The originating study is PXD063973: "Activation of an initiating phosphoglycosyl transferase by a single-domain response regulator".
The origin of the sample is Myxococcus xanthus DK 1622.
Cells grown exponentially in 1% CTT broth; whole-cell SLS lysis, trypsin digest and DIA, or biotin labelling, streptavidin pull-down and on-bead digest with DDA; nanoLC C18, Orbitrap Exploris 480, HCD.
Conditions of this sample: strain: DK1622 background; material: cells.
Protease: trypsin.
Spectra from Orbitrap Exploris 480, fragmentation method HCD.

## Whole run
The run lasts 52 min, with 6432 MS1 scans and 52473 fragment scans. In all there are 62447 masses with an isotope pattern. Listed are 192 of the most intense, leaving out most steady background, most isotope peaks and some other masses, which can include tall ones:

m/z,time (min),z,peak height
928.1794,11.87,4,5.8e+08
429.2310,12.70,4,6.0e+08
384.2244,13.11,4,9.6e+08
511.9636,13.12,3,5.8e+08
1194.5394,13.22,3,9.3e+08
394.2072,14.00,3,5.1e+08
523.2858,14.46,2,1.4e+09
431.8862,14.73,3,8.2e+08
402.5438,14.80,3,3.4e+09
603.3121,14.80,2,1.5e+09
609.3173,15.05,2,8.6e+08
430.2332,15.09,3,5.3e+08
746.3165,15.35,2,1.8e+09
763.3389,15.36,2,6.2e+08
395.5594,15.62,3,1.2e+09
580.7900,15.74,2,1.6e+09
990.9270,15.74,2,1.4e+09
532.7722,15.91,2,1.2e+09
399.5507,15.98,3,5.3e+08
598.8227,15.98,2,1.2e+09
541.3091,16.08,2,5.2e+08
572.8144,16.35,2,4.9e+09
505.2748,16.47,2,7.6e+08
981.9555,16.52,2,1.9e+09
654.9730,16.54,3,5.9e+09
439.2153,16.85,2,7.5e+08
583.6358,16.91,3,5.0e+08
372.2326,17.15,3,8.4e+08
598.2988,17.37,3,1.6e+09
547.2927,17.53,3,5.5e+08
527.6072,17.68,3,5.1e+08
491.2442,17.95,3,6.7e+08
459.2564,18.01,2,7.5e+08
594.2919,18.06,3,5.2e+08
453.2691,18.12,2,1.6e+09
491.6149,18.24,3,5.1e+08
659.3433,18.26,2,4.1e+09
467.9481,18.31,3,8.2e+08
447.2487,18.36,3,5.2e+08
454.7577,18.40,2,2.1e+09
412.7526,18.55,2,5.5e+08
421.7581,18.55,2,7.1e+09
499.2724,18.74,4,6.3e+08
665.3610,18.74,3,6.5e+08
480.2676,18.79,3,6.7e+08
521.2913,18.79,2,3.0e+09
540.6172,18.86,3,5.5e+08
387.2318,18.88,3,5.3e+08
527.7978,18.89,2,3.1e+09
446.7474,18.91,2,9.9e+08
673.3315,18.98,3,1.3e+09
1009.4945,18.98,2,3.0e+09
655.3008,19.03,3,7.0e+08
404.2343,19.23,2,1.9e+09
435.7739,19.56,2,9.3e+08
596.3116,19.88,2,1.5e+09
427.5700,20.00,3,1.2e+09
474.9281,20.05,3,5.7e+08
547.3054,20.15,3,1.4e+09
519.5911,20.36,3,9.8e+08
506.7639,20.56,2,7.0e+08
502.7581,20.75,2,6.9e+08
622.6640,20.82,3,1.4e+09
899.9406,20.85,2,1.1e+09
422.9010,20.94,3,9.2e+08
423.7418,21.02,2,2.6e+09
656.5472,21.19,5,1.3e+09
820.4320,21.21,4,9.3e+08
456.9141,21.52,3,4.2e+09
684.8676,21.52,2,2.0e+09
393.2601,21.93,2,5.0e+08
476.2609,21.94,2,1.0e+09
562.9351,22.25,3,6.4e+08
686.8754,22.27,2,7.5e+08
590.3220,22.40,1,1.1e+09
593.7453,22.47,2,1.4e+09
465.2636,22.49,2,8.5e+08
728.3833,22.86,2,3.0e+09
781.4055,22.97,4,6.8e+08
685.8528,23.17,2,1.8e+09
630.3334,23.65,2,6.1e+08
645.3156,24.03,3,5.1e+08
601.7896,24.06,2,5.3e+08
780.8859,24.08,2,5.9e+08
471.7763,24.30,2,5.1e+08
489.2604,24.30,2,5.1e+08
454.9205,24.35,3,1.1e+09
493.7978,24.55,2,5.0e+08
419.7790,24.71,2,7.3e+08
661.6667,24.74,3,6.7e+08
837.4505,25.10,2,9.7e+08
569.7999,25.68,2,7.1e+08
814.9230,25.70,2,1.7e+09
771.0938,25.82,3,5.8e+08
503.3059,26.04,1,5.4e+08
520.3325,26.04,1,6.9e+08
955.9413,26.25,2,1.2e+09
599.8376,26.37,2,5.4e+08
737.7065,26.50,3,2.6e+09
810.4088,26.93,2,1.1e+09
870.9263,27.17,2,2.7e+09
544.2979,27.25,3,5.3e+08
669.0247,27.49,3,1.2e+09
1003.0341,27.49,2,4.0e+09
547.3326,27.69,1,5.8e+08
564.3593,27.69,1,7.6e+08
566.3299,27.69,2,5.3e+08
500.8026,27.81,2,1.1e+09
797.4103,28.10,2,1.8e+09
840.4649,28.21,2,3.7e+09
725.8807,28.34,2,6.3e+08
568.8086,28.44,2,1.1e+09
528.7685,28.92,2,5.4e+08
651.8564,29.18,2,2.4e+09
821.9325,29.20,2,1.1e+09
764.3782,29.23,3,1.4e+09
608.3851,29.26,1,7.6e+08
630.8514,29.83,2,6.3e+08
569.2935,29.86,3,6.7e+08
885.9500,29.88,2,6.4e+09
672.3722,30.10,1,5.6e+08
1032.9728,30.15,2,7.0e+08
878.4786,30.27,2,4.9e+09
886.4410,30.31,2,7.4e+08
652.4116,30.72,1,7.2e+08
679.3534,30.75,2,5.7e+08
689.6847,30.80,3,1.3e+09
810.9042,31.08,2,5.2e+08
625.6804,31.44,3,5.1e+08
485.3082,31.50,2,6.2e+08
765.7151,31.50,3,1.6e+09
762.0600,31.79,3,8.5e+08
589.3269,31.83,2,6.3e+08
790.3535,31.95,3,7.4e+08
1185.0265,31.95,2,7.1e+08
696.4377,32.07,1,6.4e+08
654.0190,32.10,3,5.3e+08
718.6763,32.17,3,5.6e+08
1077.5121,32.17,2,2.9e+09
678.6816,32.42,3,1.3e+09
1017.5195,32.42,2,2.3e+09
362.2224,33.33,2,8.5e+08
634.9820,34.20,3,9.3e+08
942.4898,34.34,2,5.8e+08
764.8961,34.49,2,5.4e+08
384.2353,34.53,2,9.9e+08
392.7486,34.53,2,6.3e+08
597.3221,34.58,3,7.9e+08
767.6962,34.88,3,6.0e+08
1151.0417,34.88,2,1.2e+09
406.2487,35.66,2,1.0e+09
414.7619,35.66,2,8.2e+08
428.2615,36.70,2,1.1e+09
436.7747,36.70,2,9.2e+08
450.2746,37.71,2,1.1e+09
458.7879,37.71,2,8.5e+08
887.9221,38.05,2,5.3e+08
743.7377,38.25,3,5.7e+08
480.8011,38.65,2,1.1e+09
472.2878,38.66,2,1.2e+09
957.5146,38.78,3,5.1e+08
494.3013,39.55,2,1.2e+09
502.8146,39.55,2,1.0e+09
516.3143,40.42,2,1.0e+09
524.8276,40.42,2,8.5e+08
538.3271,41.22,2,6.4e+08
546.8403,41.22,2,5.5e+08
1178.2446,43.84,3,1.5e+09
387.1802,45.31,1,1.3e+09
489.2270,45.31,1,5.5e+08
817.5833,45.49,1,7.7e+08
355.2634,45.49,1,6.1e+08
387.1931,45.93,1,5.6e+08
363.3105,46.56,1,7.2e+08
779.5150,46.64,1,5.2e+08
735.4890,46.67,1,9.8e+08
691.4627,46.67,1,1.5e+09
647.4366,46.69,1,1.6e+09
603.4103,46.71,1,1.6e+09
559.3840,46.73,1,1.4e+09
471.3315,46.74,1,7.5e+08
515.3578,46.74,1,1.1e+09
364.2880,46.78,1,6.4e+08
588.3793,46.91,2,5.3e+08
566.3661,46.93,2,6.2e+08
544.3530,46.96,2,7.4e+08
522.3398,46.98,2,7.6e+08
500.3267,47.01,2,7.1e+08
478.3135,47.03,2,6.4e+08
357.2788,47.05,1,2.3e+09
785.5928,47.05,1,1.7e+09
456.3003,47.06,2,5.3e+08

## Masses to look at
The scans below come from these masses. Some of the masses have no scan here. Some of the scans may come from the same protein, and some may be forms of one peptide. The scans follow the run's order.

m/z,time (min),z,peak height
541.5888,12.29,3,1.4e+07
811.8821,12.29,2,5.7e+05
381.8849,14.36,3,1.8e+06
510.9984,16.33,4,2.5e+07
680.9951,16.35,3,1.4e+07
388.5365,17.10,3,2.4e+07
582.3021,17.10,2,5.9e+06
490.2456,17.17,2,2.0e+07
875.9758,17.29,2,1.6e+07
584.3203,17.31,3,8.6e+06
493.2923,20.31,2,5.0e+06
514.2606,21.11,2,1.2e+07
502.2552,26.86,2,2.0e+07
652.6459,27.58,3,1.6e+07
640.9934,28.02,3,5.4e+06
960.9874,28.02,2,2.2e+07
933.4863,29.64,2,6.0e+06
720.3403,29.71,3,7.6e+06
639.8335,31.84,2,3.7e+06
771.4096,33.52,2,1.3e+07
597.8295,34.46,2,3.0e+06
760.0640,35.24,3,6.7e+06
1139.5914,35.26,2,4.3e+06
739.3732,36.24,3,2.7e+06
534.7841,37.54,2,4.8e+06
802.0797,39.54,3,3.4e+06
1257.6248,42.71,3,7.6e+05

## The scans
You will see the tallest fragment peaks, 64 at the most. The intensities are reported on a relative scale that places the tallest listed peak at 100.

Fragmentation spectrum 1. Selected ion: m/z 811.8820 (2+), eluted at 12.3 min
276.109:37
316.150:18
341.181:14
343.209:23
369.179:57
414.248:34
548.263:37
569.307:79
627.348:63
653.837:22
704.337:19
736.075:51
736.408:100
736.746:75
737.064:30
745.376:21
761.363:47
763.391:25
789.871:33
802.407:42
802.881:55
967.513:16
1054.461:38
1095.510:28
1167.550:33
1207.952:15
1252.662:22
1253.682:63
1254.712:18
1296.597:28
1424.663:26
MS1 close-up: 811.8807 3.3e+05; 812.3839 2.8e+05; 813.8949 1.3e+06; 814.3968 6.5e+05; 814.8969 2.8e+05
Assigned peaks: y3 +PAR 343.209, y5 +PE 569.307, y7 +GH 763.391, y10 +FQE 1167.550, y11 +E 1296.597, y12 +Q 1424.663, y13++ +P 761.363, b9 1054.461, y7-H2O 745.376, parent-H2O++ 802.881
Ranking:
  TPQEFQEGHPEPAR (prob. 99%)
From: Rhodanese domain protein (MXAN_0199, Q1DFU2)

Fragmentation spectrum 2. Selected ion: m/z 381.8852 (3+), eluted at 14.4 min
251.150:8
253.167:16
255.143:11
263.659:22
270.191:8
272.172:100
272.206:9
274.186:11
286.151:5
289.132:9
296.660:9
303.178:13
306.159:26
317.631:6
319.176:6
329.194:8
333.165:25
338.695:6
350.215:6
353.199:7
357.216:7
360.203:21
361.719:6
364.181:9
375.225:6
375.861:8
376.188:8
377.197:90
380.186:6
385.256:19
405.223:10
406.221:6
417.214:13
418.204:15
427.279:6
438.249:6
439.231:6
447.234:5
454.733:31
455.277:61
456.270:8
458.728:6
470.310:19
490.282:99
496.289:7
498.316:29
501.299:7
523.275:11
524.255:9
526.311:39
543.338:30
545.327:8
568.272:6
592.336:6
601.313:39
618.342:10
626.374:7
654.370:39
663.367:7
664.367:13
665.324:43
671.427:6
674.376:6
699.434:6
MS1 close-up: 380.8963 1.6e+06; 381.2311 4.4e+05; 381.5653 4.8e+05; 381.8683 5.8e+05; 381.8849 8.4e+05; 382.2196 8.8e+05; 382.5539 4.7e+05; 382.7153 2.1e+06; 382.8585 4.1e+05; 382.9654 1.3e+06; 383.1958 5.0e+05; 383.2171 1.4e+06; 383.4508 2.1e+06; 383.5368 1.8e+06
Assigned peaks: y2 +MR 306.159, y3 +A 377.197, y4 +L 490.282, y5 +Q 618.342, b2 +LR 270.191, b4 +AN 455.277, b5 +A 526.311, b5++ 263.659, b6 +Q 654.370, y2-NH3 289.132, y5-NH3 601.313, b2-NH3 253.167, b4-NH3 438.249, b5-NH3++ 255.143, b6-NH3++ 319.176, b7-H2O++ 375.225, a4 427.279, a5 498.316, a6 626.374
Ranking:
  LRANAQLAMR (prob. 99%)
From: Ribonucleoside-diphosphate reductase (MXAN_5057, Q1D2B1)

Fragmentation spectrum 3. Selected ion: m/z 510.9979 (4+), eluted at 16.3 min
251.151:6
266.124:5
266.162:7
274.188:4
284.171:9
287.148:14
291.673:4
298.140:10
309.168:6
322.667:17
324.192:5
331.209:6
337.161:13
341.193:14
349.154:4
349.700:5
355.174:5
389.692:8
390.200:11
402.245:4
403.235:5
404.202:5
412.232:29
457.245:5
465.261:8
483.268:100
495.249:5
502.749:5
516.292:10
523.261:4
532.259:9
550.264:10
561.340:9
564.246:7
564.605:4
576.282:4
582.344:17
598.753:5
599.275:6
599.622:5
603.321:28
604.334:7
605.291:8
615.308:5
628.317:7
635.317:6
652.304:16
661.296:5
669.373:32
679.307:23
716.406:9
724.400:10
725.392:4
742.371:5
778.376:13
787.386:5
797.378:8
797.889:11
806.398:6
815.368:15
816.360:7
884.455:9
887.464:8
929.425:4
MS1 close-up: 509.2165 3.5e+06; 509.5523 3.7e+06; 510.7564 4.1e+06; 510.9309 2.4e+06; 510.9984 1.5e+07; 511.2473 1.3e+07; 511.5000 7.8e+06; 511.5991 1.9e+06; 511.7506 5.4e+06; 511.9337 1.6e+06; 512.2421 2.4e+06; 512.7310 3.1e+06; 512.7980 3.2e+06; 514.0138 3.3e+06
Assigned peaks: y2 +HK 284.171, y3 +G 341.193, y4 +A 412.232, y5 +A 483.268, y6 +V 582.344, y6++ 291.673, y7 +S 669.373, y9 +SQ 884.455, y12++ +HSF 628.317, y14++ +DI 742.371, y14+++ 495.249, y15++ +Q 806.398, b15++ 815.368, y2-H2O 266.162, y15-NH3++ 797.889, b3-H2O 298.140, internal AGH 266.124, internal AAGH 337.161
Ranking:
  EVSNQDIHSFSQSVAAGHK (prob. 99%)
From: Ribonucleoside-diphosphate reductase (MXAN_5057, Q1D2B1)
Likely interfering peptide: LHSGQEYLSNAVGR, charge 3, m/z 510.93; its peaks: b2 251.151, y3 331.209, y4 402.245, y5 516.292, b5 523.261, y6 603.321, b6 652.304, y7 716.406

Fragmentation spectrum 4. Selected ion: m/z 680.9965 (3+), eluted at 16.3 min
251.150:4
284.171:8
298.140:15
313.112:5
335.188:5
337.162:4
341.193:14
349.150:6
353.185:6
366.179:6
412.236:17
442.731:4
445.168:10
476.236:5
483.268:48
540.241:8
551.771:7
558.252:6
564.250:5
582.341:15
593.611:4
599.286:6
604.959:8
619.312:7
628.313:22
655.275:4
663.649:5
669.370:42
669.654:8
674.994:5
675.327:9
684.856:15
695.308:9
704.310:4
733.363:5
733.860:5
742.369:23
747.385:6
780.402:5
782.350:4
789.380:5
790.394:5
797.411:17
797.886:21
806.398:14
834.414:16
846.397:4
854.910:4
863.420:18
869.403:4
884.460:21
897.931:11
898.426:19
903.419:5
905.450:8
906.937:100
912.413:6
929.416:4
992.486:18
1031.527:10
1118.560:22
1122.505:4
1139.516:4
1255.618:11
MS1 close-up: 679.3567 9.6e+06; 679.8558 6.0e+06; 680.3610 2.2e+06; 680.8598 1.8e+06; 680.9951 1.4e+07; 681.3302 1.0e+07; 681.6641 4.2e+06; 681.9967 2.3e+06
Same neutral mass as scan 3, in a different charge state and at about the same time. Shared peaks include scan 3's y3, y5, y6, y7, y9, y12++, y14++ and y15++.
Assigned peaks: y2 +HK 284.171, y3 +G 341.193, y5 +AA 483.268, y6 +V 582.341, y7 +S 669.370, y7++ 335.188, y9 +SQ 884.460, y9++ 442.731, y10 +F 1031.527, y11 +S 1118.560, y12 +H 1255.618, y12++ 628.313, y13++ +I 684.856, y14++ +D 742.369, y15++ +Q 806.398, y16++ +N 863.420, y17++ +S 906.937, y17+++ 604.959, b5 558.252, y8-NH3 780.402, y12-H2O++ 619.312, y14-H2O++ 733.363, y14-NH3++ 733.860, y15-NH3++ 797.886, y16-NH3++ 854.910, y17-H2O++ 897.931, y17-NH3++ 898.426, b3-H2O 298.140, b5-H2O 540.241, b6-H2O 655.275, b10-H2O 1139.516, parent-H2O+++ 674.994, parent-NH3+++ 675.327, internal IH 251.150, internal AAGH 337.162, internal DIH 366.179, internal SNQD 445.168
Ranking:
  EVSNQDIHSFSQSVAAGHK (prob. 99%)
From: Ribonucleoside-diphosphate reductase (MXAN_5057, Q1D2B1)

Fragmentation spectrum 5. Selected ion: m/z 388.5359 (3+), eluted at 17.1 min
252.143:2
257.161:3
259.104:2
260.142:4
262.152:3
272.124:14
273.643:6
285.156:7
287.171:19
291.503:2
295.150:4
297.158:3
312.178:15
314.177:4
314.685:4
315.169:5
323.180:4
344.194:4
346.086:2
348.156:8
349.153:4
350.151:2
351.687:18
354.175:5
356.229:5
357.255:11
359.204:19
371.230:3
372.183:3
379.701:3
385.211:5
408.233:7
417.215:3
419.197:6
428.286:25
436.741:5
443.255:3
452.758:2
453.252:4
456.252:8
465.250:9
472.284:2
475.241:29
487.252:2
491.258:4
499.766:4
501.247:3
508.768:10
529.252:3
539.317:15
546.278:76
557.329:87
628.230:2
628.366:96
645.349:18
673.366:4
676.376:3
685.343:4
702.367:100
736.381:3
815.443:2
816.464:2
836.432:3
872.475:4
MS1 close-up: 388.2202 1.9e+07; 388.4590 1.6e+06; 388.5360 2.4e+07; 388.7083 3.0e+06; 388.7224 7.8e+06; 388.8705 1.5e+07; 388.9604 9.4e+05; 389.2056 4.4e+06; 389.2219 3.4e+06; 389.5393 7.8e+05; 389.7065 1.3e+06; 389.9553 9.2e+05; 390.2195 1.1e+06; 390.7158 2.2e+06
Assigned peaks: y2 +HR 312.178, y3 +Y 475.241, y4 +A 546.278, y4++ 273.643, y5 +V 645.349, y5++ 323.180, y6 +G 702.367, y6++ 351.687, y7 +I 815.443, y7++ 408.233, y8 +G 872.475, y8++ 436.741, y9++ +G 465.250, y10++ +S 508.768, b4 349.153, y2-NH3 295.150, y4-NH3 529.252, y6-NH3 685.343, y10-H2O++ 499.766, b6-H2O 501.247, internal GGIG 285.156, internal SGGI 315.169
Ranking:
  FSGGIGVAYHR (prob. 99%)
From: Ribonucleoside-diphosphate reductase (MXAN_5057, Q1D2B1)
Likely interfering peptide: FAEALPK, charge 2, m/z 388.22; its peaks: b3 348.156, y4 428.286, y5 557.329, y6 628.366

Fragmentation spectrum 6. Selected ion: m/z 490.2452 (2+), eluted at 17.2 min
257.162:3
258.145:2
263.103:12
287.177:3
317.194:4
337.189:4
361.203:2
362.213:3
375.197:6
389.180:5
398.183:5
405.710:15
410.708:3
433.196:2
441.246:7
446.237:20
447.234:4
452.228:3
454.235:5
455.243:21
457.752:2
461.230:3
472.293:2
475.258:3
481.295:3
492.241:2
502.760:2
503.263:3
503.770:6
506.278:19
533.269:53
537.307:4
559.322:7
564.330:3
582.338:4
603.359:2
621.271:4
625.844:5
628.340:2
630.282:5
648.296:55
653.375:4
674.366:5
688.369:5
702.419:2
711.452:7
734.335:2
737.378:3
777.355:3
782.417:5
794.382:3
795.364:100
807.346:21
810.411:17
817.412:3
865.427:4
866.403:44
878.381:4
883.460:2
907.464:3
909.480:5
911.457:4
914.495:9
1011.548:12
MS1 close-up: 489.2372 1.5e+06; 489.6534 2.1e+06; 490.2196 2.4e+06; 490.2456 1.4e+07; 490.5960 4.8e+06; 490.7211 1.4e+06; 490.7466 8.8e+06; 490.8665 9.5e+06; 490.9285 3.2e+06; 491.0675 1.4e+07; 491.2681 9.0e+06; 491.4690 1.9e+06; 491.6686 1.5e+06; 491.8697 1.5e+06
Assigned peaks: y3 +EAR 375.197, y4 +A 446.237, y5 +S 533.269, y6 +D 648.296, y7 +F 795.364, y7++ 398.183, y8 +A 866.403, b7 734.335, y6-H2O 630.282, y7-H2O 777.355, y7-H2O++ 389.180, internal FD 263.103
Ranking:
  LAFDSAEAR (prob. 99%)
From: Ribonucleoside-diphosphate reductase (MXAN_5057, Q1D2B1)
Likely interfering peptide: KHASLTGDVPPPPAAPPDVKAEQK, charge 5, m/z 490.87; its peaks: y6 702.419, b8 810.411, b9 909.480, y8 914.495, y9 1011.548

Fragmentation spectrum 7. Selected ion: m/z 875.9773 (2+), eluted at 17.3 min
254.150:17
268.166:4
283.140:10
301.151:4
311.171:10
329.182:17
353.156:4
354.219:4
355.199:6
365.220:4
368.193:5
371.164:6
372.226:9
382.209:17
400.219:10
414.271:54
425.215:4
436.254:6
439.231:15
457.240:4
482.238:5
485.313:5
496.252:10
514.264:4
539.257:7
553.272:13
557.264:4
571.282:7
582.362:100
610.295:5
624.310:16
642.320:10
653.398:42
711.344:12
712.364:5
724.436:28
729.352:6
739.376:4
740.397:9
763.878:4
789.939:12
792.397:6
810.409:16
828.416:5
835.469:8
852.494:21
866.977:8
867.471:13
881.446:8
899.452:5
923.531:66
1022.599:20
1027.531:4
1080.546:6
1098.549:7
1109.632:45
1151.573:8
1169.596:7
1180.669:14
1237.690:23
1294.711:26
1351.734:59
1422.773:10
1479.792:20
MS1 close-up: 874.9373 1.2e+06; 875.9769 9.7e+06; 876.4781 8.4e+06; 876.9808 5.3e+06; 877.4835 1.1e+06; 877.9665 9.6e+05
Assigned peaks: y4 414.271, y5 +A 485.313, y6 +P 582.362, y7 +A 653.398, y8 +A 724.436, y9 +Q 852.494, y10 +A 923.531, y11 +V 1022.599, y12 +S 1109.632, y13 +A 1180.669, y14 +G 1237.690, y15 +G 1294.711, y16 +G 1351.734, y17 +A 1422.773, y18 +G 1479.792, y18++ 740.397, y19++ +V 789.939, b4 329.182, b5 +A 400.219, b6 +G 457.240, b7 +G 514.264, b8 +G 571.282, b9 +A 642.320, b10 +S 729.352, b11 +V 828.416, b12 +A 899.452, b14 +QA 1098.549, b15 +A 1169.596, y9-NH3 835.469, b3-H2O 254.150, b4-H2O 311.171, b5-H2O 382.209, b6-H2O 439.231, b7-H2O 496.252, b8-H2O 553.272, b9-H2O 624.310, b10-H2O 711.344, b11-H2O 810.409, b12-H2O 881.446, b14-H2O 1080.546, b15-H2O 1151.573, a5 372.226, parent-H2O++ 866.977, parent-NH3++ 867.471, internal APV 268.166, internal PAPV 365.220, internal QAAP 368.193, internal PAPVA 436.254
Ranking:
  ATVGAGGGASVAQAAPAPVAK (prob. 99%)
From: Ribonucleoside-diphosphate reductase (MXAN_5057, Q1D2B1)

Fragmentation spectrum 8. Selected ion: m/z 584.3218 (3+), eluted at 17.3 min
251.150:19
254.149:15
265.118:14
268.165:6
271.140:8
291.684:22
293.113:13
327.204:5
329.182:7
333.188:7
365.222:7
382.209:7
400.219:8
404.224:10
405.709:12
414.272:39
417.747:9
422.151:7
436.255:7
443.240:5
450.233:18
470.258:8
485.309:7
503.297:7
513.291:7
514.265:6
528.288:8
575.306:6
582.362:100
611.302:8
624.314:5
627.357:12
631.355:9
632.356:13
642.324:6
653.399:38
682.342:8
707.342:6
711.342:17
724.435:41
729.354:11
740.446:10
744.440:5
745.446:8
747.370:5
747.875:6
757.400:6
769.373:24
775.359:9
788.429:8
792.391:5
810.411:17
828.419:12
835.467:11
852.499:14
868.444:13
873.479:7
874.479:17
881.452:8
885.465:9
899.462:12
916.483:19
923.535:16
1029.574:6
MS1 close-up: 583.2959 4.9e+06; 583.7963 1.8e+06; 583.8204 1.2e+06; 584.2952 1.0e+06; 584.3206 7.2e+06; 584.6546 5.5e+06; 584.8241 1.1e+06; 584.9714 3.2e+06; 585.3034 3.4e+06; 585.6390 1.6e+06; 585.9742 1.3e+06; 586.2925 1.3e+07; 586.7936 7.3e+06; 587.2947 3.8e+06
Same neutral mass as scan 7, in a different charge state and at about the same time. Recurring here: scan 7's b12, y4, y5, y6, y7, y8, y9 and y10.
Assigned peaks: y4 414.272, y5 +A 485.309, y6 +P 582.362, y6++ 291.684, y7 +A 653.399, y7++ 327.204, y8 +A 724.435, y9 +Q 852.499, y10 +A 923.535, b4 329.182, b5 +A 400.219, b7 +GG 514.265, b9 +GA 642.324, b10 +S 729.354, b11 +V 828.419, b12 +A 899.462, y9-NH3 835.467, y11-NH3++ 503.297, b3-H2O 254.149, b5-H2O 382.209, b9-H2O 624.314, b10-H2O 711.342, b11-H2O 810.411, b12-H2O 881.452, internal APV 268.165, internal AQA 271.140, internal PAPV 365.222, internal PAPVA 436.255
Ranking:
  ATVGAGGGASVAQAAPAPVAK (prob. 99%)
From: Ribonucleoside-diphosphate reductase (MXAN_5057, Q1D2B1)
Likely interfering peptide: YEELQVTAGR, charge 2, m/z 583.30; its peaks: b2 293.113, y4 404.224, y6 631.355, y7 744.440, y8 873.479

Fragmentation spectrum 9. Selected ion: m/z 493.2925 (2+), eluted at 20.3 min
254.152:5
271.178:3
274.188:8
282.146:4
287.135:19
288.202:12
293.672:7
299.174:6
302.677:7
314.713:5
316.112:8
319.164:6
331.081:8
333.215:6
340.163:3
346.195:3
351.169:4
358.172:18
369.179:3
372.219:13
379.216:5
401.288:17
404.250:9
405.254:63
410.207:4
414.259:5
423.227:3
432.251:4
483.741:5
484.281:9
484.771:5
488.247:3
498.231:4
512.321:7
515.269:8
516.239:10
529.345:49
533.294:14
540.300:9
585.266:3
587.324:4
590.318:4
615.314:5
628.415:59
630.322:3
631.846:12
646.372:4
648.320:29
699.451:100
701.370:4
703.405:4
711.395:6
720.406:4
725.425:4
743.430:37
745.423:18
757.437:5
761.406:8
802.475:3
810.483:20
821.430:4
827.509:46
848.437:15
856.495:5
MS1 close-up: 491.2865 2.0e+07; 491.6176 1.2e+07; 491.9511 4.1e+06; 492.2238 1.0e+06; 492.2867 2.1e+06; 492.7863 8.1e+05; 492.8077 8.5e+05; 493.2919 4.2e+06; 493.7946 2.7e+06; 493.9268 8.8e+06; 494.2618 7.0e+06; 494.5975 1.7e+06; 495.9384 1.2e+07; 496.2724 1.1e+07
Assigned peaks: y2 +LR 288.202, y3 +L 401.288, y4 +Q 529.345, y5 +V 628.415, y5++ 314.713, y6 +A 699.451, y7 +Q 827.509, y7++ 414.259, b3 +SAQ 287.135, b4 +A 358.172, y2-NH3 271.178, y4-NH3 512.321, y7-NH3 810.483, b4-H2O 340.163
Ranking:
  SAQAVQLLR (prob. 99%)
From: Rhodanese domain protein (MXAN_0199, Q1DFU2)
Likely interfering peptide: QKEFVSLDEAVSK, charge 3, m/z 493.93; its peaks: y3 333.215, y4 404.250, y5 533.294, y6 648.320, y7 761.406, y8 848.437

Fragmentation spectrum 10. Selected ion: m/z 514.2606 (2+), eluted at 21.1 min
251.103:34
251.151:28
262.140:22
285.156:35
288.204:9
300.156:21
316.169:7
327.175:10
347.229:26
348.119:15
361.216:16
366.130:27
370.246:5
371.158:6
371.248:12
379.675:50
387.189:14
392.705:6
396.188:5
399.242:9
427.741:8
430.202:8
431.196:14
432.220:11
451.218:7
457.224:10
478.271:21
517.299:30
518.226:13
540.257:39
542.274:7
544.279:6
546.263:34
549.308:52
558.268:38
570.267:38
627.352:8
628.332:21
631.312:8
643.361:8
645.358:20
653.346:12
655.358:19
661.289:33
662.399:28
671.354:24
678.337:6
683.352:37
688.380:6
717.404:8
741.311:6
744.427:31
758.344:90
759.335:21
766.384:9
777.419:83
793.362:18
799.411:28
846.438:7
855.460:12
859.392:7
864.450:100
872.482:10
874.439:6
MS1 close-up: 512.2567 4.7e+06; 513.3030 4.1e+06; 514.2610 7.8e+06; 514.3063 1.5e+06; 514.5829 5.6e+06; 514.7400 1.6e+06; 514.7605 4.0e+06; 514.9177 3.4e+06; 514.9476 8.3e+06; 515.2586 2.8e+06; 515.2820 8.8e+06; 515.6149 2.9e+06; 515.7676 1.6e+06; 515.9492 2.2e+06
Assigned peaks: y3 +LSK 347.229, y4 +M 478.271, y5 +A 549.308, y7 +DI 777.419, y8 +S 864.450, b2 +YS 251.103, b3 +D 366.130, y8-H2O 846.438, b3-H2O 348.119, internal DIA 300.156, internal IAM 316.169, internal SDIA 387.189, internal DIAM 431.196
Ranking:
  YSDIAMLSK (prob. 99%)
From: Ribonucleoside-diphosphate reductase (MXAN_5057, Q1D2B1)

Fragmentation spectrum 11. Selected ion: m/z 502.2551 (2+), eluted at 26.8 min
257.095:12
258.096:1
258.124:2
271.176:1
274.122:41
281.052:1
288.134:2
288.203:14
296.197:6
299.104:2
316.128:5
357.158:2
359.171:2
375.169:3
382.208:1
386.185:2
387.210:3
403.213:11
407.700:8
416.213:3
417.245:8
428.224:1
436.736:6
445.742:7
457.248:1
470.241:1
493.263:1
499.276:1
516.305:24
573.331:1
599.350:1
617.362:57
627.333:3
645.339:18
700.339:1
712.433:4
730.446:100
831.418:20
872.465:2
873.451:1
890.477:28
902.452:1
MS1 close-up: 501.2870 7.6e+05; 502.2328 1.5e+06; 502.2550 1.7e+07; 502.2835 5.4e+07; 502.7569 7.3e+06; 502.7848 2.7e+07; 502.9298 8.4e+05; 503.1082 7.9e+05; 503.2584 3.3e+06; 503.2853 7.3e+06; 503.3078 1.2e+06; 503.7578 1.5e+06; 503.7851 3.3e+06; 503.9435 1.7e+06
Assigned peaks: y3 +PMR 403.213, y5 +EL 645.339, y6 +W 831.418, y6++ 416.213, y7 +A 902.452, b3 +TAW 359.171, y3-NH3 386.185, y5-H2O 627.333, y6-NH3++ 407.700
Ranking:
  TAWELPMR (prob. 99%)
From: Ribonucleoside-diphosphate reductase (MXAN_5057, Q1D2B1)
Likely interfering peptide: LC[+57.0215]LTVELR, charge 2, m/z 502.28; its peaks: b2 274.122, y2 288.203, y3 417.245, y5 617.362, y6 730.446, y7 890.477

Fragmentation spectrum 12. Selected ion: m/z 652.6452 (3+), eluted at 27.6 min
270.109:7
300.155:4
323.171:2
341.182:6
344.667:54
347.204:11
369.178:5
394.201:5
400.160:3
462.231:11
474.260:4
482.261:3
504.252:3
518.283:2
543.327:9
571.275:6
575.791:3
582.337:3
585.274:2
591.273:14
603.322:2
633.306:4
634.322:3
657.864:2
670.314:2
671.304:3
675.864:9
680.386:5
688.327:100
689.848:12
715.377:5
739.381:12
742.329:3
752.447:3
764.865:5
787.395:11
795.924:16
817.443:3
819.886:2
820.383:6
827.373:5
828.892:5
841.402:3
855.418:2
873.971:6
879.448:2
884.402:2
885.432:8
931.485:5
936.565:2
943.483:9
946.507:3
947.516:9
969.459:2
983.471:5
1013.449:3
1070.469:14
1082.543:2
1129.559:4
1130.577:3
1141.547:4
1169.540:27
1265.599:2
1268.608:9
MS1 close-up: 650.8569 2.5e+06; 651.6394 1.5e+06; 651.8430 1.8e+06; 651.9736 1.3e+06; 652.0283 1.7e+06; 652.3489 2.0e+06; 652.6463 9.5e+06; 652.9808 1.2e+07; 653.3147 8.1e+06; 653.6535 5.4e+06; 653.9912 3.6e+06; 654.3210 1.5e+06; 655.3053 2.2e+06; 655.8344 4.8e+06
Assigned peaks: y3 +TAR 347.204, y4 +D 462.231, y5 +E 591.273, y6 +P 688.327, y6++ 344.667, y7 +V 787.395, y7++ 394.201, y9 +GV 943.483, y10 +W 1129.559, y13++ +FDH 764.865, y14++ +Q 828.892, y15++ +L 885.432, b3 +GEL 300.155, b7 827.373, b8 +W 1013.449, b9 +G 1070.469, b10 +V 1169.540, b10++ 585.274, b11 +V 1268.608, y6-H2O 670.314, y6-NH3 671.304, y14-H2O++ 819.886, y14-NH3++ 820.383, a10 1141.547, internal FDH 400.160
Ranking:
  GELQFDHWGVVPEDTAR (prob. 99%)
From: Ribonucleoside-diphosphate reductase (MXAN_5057, Q1D2B1)

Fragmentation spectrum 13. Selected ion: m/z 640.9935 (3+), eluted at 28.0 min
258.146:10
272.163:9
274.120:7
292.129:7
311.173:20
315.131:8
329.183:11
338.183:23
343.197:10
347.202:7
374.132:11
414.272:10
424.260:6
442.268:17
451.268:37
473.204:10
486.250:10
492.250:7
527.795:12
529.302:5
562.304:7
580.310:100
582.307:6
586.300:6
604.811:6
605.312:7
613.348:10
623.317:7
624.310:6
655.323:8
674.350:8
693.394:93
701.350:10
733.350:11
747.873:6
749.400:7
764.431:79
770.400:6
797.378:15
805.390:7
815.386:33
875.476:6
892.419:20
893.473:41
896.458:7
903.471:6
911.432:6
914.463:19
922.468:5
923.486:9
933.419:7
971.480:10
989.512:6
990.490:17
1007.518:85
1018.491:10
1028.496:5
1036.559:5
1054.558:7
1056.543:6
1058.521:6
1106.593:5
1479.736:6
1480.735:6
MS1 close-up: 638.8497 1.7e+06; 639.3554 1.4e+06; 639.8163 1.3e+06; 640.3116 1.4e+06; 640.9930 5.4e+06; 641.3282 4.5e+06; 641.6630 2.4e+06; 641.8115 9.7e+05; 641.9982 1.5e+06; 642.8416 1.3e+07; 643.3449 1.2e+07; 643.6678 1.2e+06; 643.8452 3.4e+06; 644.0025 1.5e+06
Assigned peaks: y2 +YR 338.183, y3 +L 451.268, y4 +E 580.310, y5 +I 693.394, y5++ 347.202, y6 +A 764.431, y7 +E 893.473, y8 +N 1007.518, y9 +V 1106.593, y13 1479.736, b3 +VAS 258.146, b4 +A 329.183, b5 +L 442.268, b6 +S 529.302, b8 +GD 701.350, b9 +N 815.386, b10 +V 914.463, b11 +N 1028.496, y4-H2O 562.304, y7-H2O 875.476, y8-H2O 989.512, y8-NH3 990.490, b4-H2O 311.173, b5-H2O 424.260, b9-H2O 797.378, b10-H2O 896.458, a5 414.272, internal SAL 272.163, internal NEA 315.131, internal ASAL 343.197, internal SGDN 374.132, y13 iso1 1480.735
Ranking:
  VASALSGDNVNEAIELYR (prob. 99%)
From: Ribonucleoside-diphosphate reductase (MXAN_5057, Q1D2B1)

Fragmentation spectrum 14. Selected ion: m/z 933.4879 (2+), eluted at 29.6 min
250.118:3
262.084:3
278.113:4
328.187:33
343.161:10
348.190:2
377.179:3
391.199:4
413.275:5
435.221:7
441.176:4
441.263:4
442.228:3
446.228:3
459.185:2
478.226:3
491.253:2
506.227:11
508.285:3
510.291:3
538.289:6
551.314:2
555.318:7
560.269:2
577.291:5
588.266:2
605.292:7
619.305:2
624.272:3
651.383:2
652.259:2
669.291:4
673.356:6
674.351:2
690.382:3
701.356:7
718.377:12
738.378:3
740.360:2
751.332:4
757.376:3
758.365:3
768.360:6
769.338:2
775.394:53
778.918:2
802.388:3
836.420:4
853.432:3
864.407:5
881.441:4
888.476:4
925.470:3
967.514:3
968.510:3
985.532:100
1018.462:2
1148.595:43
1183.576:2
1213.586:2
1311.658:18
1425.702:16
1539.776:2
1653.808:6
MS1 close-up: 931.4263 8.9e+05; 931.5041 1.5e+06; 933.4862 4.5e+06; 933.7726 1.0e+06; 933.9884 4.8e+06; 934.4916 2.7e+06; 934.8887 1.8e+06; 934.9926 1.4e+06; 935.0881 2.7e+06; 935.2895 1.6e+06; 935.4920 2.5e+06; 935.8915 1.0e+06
Assigned peaks: y3 +SNK 348.190, y4 +S 435.221, y6 +AA 577.291, y8 +PT 775.394, y9 +I 888.476, y10 +P 985.532, y11 +Y 1148.595, y12 +Y 1311.658, y13 +N 1425.702, y15 +DL 1653.808, b3 +VID 328.187, b5 +LN 555.318, b6 +Y 718.377, b7 +Y 881.441, y6-NH3 560.269, y8-NH3 758.365, y10-H2O 967.514, y10-NH3 968.510, b5-NH3 538.289, b6-NH3 701.356, b7-NH3 864.407, a6 690.382, internal NY-CO 250.118, internal NY 278.113, internal DLN 343.161, internal LNY 391.199, internal NYY 441.176, internal DLNY 506.227
Ranking:
  VIDLNYYPIPTAASSNK (prob. 99%)
From: Ribonucleoside-diphosphate reductase (MXAN_5057, Q1D2B1)

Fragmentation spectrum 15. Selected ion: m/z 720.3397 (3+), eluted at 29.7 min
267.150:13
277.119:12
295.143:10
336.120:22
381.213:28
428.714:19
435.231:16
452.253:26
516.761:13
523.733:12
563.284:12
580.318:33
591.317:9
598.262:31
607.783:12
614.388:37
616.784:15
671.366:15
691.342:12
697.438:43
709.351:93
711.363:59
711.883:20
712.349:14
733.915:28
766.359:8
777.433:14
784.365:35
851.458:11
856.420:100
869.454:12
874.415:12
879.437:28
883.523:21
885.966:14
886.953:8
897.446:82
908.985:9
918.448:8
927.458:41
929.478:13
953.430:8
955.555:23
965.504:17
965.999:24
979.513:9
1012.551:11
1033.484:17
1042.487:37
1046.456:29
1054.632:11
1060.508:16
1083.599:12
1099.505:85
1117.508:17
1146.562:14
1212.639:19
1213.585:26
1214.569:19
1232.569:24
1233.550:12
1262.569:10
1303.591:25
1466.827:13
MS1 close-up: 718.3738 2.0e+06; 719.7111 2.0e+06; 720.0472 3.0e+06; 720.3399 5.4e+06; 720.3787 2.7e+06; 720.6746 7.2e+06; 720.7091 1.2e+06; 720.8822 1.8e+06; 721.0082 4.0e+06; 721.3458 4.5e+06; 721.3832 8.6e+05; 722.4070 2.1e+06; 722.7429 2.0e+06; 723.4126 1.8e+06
Assigned peaks: y3 +YAK 381.213, y4 +A 452.253, y6 +EQ 709.351, y7 +F 856.420, y7++ 428.714, y8 +A 927.458, y9 +D 1042.487, y10 +G 1099.505, y11 +Y 1262.569, b7 784.365, b8 +L 897.446, b9 +Y 1060.508, b11 +GD 1232.569, b11++ 616.784, b12 +A 1303.591, y5-NH3 563.284, y6-H2O 691.342, b7-H2O 766.359, b8-H2O 879.437, b11-H2O++ 607.783, a8 869.454, internal FE 277.119, internal YGD 336.120, internal PHFTD 598.262
Ranking:
  SVPHFTDLYGDAFEQAYAK (prob. 99%)
From: Ribonucleoside-diphosphate reductase (MXAN_5057, Q1D2B1)
Likely interfering peptide: NLNDFSPESVVNQVPELKK, charge 3, m/z 719.71; its peaks: y5 614.388, y8 955.555, y9 1054.632, y13 1466.827

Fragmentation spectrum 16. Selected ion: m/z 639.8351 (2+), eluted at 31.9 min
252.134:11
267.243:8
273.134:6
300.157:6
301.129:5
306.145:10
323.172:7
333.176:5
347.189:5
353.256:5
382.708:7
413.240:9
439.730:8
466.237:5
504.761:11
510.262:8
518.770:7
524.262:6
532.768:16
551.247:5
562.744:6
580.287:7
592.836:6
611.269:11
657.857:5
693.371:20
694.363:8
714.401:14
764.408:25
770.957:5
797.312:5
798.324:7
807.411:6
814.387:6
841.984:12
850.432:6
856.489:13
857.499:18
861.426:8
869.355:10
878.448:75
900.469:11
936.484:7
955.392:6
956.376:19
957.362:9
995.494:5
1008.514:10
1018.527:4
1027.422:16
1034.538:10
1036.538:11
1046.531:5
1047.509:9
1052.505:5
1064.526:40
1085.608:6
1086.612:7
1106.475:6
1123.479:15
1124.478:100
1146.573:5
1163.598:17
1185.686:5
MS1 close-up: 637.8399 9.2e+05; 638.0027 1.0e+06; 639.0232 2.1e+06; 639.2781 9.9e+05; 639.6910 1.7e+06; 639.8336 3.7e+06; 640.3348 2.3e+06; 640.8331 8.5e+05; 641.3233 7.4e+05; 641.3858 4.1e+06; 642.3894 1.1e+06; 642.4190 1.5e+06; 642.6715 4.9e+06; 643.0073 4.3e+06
Assigned peaks: b4 466.237, b5 +N 580.287, b6 +L 693.371, b6++ 347.189, b7 +A 764.408, b7++ 382.708, b8 +N 878.448, b8++ 439.730, b9 +W 1064.526, b9++ 532.768, b10 +V 1163.598, b8-NH3 861.426, b9-H2O 1046.531, b9-NH3 1047.509, b9-NH3++ 524.262, b10-NH3 1146.573, a9 1036.538
Ranking:
  THNLNLANWVP (prob. 99%)
From: Ribonucleoside-diphosphate reductase (MXAN_5057, Q1D2B1)

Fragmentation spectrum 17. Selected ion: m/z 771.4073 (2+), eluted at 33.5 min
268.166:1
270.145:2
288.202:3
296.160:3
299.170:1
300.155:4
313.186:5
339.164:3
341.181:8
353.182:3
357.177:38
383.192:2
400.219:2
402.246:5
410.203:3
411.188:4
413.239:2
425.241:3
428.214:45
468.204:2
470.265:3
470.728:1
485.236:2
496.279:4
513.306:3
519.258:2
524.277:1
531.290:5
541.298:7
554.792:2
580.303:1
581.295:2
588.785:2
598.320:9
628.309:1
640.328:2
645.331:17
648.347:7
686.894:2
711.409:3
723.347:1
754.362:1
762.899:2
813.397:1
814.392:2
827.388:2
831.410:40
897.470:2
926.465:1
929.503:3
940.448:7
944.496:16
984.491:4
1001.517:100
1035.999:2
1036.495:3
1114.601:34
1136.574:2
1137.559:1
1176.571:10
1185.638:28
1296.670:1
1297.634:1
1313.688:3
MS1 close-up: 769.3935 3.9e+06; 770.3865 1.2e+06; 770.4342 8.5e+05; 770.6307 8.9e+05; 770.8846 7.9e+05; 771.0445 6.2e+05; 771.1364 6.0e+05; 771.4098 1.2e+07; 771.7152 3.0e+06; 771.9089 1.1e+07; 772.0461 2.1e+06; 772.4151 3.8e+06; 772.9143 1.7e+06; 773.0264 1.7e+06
Assigned peaks: y2 +IR 288.202, y3 +N 402.246, y4 +E 531.290, y5 +N 645.331, y6 +W 831.410, y7 +L 944.496, y8 +G 1001.517, y9 +L 1114.601, y10 +A 1185.638, y11 +Q 1313.688, b3 +DLQ 357.177, b4 +A 428.214, b5 +L 541.298, b6 +G 598.320, b7 +L 711.409, y5-NH3 628.309, y6-H2O 813.397, y6-NH3 814.392, y8-NH3 984.491, y11-NH3 1296.670, y11-H2O++ 648.347, b3-H2O 339.164, b4-H2O 410.203, b4-NH3 411.188, b5-NH3 524.277, b6-H2O 580.303, b6-NH3 581.295, a4 400.219, a5 513.306, parent-NH3++ 762.899, internal LQA 313.186
Ranking:
  DLQALGLWNENIR (prob. 99%)
From: Ribonucleoside-diphosphate reductase (MXAN_5057, Q1D2B1)

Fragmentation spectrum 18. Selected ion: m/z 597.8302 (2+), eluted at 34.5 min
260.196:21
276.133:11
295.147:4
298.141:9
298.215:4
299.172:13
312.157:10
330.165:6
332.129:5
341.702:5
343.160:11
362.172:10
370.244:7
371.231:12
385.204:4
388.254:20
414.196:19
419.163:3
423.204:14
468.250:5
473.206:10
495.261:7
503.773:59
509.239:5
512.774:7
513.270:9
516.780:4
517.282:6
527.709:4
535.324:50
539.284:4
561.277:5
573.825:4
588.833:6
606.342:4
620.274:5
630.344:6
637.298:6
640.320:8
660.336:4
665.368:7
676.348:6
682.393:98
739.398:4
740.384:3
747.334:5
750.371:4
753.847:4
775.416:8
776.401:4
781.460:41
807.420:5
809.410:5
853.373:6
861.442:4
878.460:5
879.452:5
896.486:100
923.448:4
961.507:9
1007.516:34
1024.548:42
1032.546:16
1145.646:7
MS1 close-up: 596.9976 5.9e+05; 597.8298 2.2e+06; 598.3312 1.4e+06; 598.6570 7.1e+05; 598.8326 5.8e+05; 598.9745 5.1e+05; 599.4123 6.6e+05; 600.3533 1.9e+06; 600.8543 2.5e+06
Assigned peaks: y2 +LK 260.196, y3 +Q 388.254, y4 +F 535.324, y5 +F 682.393, y5++ 341.702, y6 +V 781.460, y7 +D 896.486, y8 +Q 1024.548, y8++ 512.774, b3 +GLQ 299.172, b4 +D 414.196, b5 +V 513.270, b6 +F 660.336, y3-H2O 370.244, y3-NH3 371.231, y5-NH3 665.368, y7-NH3 879.452, y8-NH3 1007.516, y8-H2O++ 503.773, b5-H2O 495.261, parent-H2O++ 588.833, internal FQ 276.133, internal QDV 343.160, internal DVF 362.172, internal FFQ 423.204, internal DVFF 509.239
Ranking:
  GLQDVFFQLK (prob. 99%)
From: Ribonucleoside-diphosphate reductase (MXAN_5057, Q1D2B1)

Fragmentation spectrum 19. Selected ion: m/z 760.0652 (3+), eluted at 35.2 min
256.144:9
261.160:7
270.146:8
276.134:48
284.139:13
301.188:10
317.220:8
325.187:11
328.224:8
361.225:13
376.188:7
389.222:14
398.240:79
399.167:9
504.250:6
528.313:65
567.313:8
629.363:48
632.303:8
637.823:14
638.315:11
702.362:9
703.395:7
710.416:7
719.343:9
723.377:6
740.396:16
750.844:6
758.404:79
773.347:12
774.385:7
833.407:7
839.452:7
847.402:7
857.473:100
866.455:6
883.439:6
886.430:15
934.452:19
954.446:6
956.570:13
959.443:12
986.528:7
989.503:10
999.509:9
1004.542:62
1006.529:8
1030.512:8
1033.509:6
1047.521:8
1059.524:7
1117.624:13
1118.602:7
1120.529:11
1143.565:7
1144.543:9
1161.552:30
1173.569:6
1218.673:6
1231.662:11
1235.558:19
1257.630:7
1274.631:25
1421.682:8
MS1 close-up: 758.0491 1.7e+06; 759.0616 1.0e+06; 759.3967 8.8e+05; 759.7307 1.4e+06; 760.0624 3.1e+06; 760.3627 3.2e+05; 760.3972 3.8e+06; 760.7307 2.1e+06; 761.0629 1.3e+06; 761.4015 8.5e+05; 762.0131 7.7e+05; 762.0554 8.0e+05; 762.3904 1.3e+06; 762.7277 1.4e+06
Assigned peaks: y3 +IGK 317.220, y5 +PN 528.313, y6 +T 629.363, y7 +E 758.404, y8 +V 857.473, y9 +F 1004.542, y10 +L 1117.624, y11 +N 1231.662, b3 +GAF 276.134, b4 +I 389.222, b5 +D 504.250, b6 +Q 632.303, b7 +S 719.343, b8 +Q 847.402, b10 +SL 1047.521, b11 +N 1161.552, b12 +L 1274.631, b13 +F 1421.682, y5-NH3++ 256.144, y7-H2O 740.396, y8-H2O 839.452, y9-H2O 986.528, b11-H2O 1143.565, b11-NH3 1144.543, b12-NH3 1257.630, a4 361.225, internal FI 261.160, internal PNI 325.187, internal FID 376.188
Ranking:
  GAFIDQSQSLNLFVETPNIGK (prob. 99%)
From: Ribonucleoside-diphosphate reductase (MXAN_5057, Q1D2B1)

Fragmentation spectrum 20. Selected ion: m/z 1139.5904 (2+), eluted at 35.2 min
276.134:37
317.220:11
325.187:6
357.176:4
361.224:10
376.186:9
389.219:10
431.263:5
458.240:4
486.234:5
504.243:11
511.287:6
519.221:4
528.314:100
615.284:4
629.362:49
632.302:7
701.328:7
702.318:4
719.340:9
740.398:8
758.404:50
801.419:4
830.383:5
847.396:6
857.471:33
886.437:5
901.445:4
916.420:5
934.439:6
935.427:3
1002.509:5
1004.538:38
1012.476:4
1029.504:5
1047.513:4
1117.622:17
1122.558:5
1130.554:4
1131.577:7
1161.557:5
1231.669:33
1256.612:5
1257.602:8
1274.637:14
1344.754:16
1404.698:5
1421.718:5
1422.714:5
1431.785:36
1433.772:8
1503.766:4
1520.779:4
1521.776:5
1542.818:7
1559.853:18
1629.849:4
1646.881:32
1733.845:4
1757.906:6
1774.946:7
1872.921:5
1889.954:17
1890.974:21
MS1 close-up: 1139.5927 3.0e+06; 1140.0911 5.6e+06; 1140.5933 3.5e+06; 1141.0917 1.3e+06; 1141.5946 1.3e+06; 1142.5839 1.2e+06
The same neutral mass as scan 19, in a different charge state and at about the same time. The peaks in common include scan 19's y3, y5, y6, y7, y8, y9, y10 and y11.
Assigned peaks: y3 +IGK 317.220, y4 +N 431.263, y5 +P 528.314, y6 +T 629.362, y7 +E 758.404, y8 +V 857.471, y9 +F 1004.538, y10 +L 1117.622, y11 +N 1231.669, y12 +L 1344.754, y13 +S 1431.785, y14 +Q 1559.853, y15 +S 1646.881, y16 +Q 1774.946, y17 +D 1889.954, b3 +GAF 276.134, b4 +I 389.219, b5 +D 504.243, b6 +Q 632.302, b7 +S 719.340, b8 +Q 847.396, b9 +S 934.439, b10 +L 1047.513, b11 +N 1161.557, b12 +L 1274.637, b13 +F 1421.718, b14 +V 1520.779, y5-NH3 511.287, y7-H2O 740.398, y14-NH3 1542.818, y15-NH3 1629.849, y16-NH3 1757.906, y17-NH3 1872.921, b5-H2O 486.234, b6-NH3 615.284, b7-H2O 701.328, b7-NH3 702.318, b9-H2O 916.420, b10-H2O 1029.504, b12-H2O 1256.612, b12-NH3 1257.602, b13-NH3 1404.698, b14-NH3 1503.766, b16-NH3 1733.845, a4 361.224, internal PNI 325.187, internal IDQ 357.176, internal FID 376.186, b13 iso1 1422.714, b14 iso1 1521.776
Ranking:
  GAFIDQSQSLNLFVETPNIGK (prob. 99%)
From: Ribonucleoside-diphosphate reductase (MXAN_5057, Q1D2B1)

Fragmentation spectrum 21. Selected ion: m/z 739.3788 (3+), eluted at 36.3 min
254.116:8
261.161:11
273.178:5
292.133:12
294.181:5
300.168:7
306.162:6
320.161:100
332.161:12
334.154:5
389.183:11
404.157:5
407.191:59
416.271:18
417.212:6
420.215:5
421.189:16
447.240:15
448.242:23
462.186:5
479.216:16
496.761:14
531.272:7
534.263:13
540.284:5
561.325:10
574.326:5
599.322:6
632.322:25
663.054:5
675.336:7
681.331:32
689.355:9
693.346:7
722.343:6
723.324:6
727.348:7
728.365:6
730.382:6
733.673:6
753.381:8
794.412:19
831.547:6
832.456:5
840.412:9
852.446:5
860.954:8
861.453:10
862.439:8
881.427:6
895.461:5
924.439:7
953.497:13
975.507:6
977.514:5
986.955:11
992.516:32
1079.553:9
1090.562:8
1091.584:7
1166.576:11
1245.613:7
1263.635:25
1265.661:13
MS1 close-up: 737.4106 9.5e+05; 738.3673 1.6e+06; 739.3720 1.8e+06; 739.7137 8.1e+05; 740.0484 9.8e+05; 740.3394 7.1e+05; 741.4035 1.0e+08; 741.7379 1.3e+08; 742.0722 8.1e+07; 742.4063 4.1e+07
Assigned peaks: y4 420.215, y5 +N 534.263, y6 +F 681.331, y7 +L 794.412, y8 +T 895.461, y8++ 448.242, y9 +P 992.516, y9++ 496.761, y10 +S 1079.553, y10++ 540.284, y11 +S 1166.576, y12 +P 1263.635, y12++ 632.322, b2 +LF 261.161, b7 840.412, b8 +L 953.497, y6-H2O++ 332.161, y9-NH3 975.507, y10-H2O++ 531.272, y12-H2O 1245.613, b4-H2O 417.212
Ranking:
  LFSSLEYLPSSPTLFNSGTR (prob. 99%)
From: Ribonucleoside-diphosphate reductase (MXAN_5057, Q1D2B1)

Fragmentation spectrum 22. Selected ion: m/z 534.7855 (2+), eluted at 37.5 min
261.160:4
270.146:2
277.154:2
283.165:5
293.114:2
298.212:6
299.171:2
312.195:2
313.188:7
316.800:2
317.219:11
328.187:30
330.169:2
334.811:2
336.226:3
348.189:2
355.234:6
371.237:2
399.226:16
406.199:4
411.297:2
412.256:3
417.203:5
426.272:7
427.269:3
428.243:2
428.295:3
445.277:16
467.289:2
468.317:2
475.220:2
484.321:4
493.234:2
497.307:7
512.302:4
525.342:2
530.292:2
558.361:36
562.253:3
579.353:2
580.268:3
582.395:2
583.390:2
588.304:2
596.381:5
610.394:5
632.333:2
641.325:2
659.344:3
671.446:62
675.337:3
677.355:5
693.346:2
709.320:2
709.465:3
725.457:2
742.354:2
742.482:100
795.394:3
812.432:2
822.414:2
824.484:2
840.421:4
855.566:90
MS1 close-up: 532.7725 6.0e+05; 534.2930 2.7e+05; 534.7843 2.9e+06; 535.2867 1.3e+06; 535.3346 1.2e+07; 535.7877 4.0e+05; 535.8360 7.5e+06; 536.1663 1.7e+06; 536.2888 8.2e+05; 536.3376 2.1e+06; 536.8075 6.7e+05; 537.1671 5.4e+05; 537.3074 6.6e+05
Assigned peaks: b2 +LF 261.160, b3 +S 348.189, b6 +SLE 677.355, b7 +Y 840.421, b5-H2O 530.292, b6-H2O 659.344, b7-H2O 822.414
Ranking:
  LFSSLEYLP (prob. 40%)
From: Ribonucleoside-diphosphate reductase (MXAN_5057, Q1D2B1), if the peptide is right

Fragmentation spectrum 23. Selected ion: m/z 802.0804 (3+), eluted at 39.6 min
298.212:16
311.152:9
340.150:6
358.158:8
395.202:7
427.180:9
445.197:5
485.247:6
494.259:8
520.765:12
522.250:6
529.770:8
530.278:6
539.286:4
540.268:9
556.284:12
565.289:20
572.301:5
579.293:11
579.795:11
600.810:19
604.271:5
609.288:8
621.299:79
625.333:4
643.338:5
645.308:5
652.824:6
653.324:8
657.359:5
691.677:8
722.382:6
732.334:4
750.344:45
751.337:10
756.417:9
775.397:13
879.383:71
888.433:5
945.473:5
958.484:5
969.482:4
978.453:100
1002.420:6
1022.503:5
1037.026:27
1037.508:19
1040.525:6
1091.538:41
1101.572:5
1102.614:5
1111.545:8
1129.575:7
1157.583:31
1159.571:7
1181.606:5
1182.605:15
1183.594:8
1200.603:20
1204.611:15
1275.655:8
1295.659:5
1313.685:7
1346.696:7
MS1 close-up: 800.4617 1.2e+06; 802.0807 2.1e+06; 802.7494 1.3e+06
Assigned peaks: y3 +YGR 395.202, y5 +PE 621.299, y5++ 311.152, y6 +E 750.344, y7 +E 879.383, y8 +V 978.453, y9 +I 1091.538, y10 +L 1204.611, y11 +A 1275.655, y12 +A 1346.696, b3 +ELD 358.158, b4 +S 445.197, b6 +LS 645.308, b11 1129.575, b12 +A 1200.603, b13 +L 1313.685, y5-NH3 604.271, y6-H2O 732.334, b3-H2O 340.150, b4-H2O 427.180, b5-H2O 540.268, b9-H2O 969.482, b10-H2O 1040.525, b11-H2O 1111.545, b12-H2O 1182.605, b12-NH3 1183.594, a11 1101.572, internal ALI 298.212
Ranking:
  ELDSLSIQTAAALIVEEPEYGR (prob. 99%)
From: Ribonucleoside-diphosphate reductase (MXAN_5057, Q1D2B1)

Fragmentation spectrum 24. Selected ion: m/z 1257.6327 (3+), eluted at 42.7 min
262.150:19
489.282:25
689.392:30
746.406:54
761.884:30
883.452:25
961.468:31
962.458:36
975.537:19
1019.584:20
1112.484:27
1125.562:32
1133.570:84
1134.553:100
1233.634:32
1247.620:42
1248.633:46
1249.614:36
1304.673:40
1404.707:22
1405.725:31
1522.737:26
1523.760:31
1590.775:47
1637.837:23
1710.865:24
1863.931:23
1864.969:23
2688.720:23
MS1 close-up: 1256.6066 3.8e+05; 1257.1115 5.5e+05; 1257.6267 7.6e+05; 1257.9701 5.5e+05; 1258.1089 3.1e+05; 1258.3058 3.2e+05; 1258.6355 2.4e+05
Assigned peaks: y2 +SR 262.150, y4 +NL 489.282, y6 +SL 689.392, y7 +G 746.406, y10 +C[+57.0215]NL 1133.570, y13 +TAV 1404.707, y15 +GE 1590.775, b14 1522.737, b14++ 761.884, b17 +LEV 1863.931
Ranking:
  AGNVIHLSNLC[+57.0215]TEILEVTSQGETAVC[+57.0215]NLGSLNLSR via the M+1 peak (prob. 80%)
  AGNVIHLSNLC[+57.0215]TEILEVTSQGETAVC[+57.0215]N[+0.9840]LGSLNLSR (prob. 5%)
From: Ribonucleoside-diphosphate reductase (MXAN_5057, Q1D2B1)

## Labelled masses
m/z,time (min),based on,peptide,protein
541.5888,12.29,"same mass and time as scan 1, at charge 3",TPQEFQEGHPEPAR,Rhodanese domain protein (Q1DFU2)
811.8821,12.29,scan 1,TPQEFQEGHPEPAR,Rhodanese domain protein (Q1DFU2)
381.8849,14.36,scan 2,LRANAQLAMR,Ribonucleoside-diphosphate reductase (Q1D2B1)
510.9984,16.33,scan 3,EVSNQDIHSFSQSVAAGHK,Ribonucleoside-diphosphate reductase (Q1D2B1)
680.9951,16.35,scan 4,EVSNQDIHSFSQSVAAGHK,Ribonucleoside-diphosphate reductase (Q1D2B1)
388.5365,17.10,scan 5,FSGGIGVAYHR,Ribonucleoside-diphosphate reductase (Q1D2B1)
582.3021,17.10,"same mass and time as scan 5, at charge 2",FSGGIGVAYHR,Ribonucleoside-diphosphate reductase (Q1D2B1)
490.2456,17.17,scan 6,LAFDSAEAR,Ribonucleoside-diphosphate reductase (Q1D2B1)
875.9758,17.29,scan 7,ATVGAGGGASVAQAAPAPVAK,Ribonucleoside-diphosphate reductase (Q1D2B1)
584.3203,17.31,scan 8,ATVGAGGGASVAQAAPAPVAK,Ribonucleoside-diphosphate reductase (Q1D2B1)
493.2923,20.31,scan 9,SAQAVQLLR,Rhodanese domain protein (Q1DFU2)
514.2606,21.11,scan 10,YSDIAMLSK,Ribonucleoside-diphosphate reductase (Q1D2B1)
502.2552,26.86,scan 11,TAWELPMR,Ribonucleoside-diphosphate reductase (Q1D2B1)
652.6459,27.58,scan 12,GELQFDHWGVVPEDTAR,Ribonucleoside-diphosphate reductase (Q1D2B1)
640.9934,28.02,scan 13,VASALSGDNVNEAIELYR,Ribonucleoside-diphosphate reductase (Q1D2B1)
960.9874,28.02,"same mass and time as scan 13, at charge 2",VASALSGDNVNEAIELYR,Ribonucleoside-diphosphate reductase (Q1D2B1)
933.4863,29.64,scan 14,VIDLNYYPIPTAASSNK,Ribonucleoside-diphosphate reductase (Q1D2B1)
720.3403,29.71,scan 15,SVPHFTDLYGDAFEQAYAK,Ribonucleoside-diphosphate reductase (Q1D2B1)
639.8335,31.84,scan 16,THNLNLANWVP,Ribonucleoside-diphosphate reductase (Q1D2B1)
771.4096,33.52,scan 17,DLQALGLWNENIR,Ribonucleoside-diphosphate reductase (Q1D2B1)
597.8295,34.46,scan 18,GLQDVFFQLK,Ribonucleoside-diphosphate reductase (Q1D2B1)
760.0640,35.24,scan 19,GAFIDQSQSLNLFVETPNIGK,Ribonucleoside-diphosphate reductase (Q1D2B1)
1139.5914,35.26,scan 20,GAFIDQSQSLNLFVETPNIGK,Ribonucleoside-diphosphate reductase (Q1D2B1)
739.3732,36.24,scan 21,LFSSLEYLPSSPTLFNSGTR,Ribonucleoside-diphosphate reductase (Q1D2B1)
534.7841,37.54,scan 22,LFSSLEYLP (only a guess),"Ribonucleoside-diphosphate reductase (Q1D2B1), if the peptide is right"
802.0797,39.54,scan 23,ELDSLSIQTAAALIVEEPEYGR,Ribonucleoside-diphosphate reductase (Q1D2B1)
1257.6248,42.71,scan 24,AGNVIHLSNLC[+57.0215]TEILEVTSQGETAVC[+57.0215]NLGSLNLSR via the M+1 peak (uncertain),Ribonucleoside-diphosphate reductase (Q1D2B1)

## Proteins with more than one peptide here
- Scans 1 and 9: 2 peptides of Rhodanese domain protein (MXAN_0199, Q1DFU2). These scans cover residues 25-38 and 69-77 of its 93 residues.
- Scans 2, 3, 4, 5, 6, 7, 8, 10, 11, 12, 13, 14, 15, 16, 17, 18, 19, 20, 21, 23 and 24: 18 peptides of Ribonucleoside-diphosphate reductase (MXAN_5057, Q1D2B1). These scans cover residues 53-74, 87-105, 169-206, 230-249, 319-329, 349-367, 415-449, 461-470, 475-491, 502-520, 559-575, 639-651, 677-684, 694-714 and 744-764 of its 785 residues. Scan 22 may belong here too.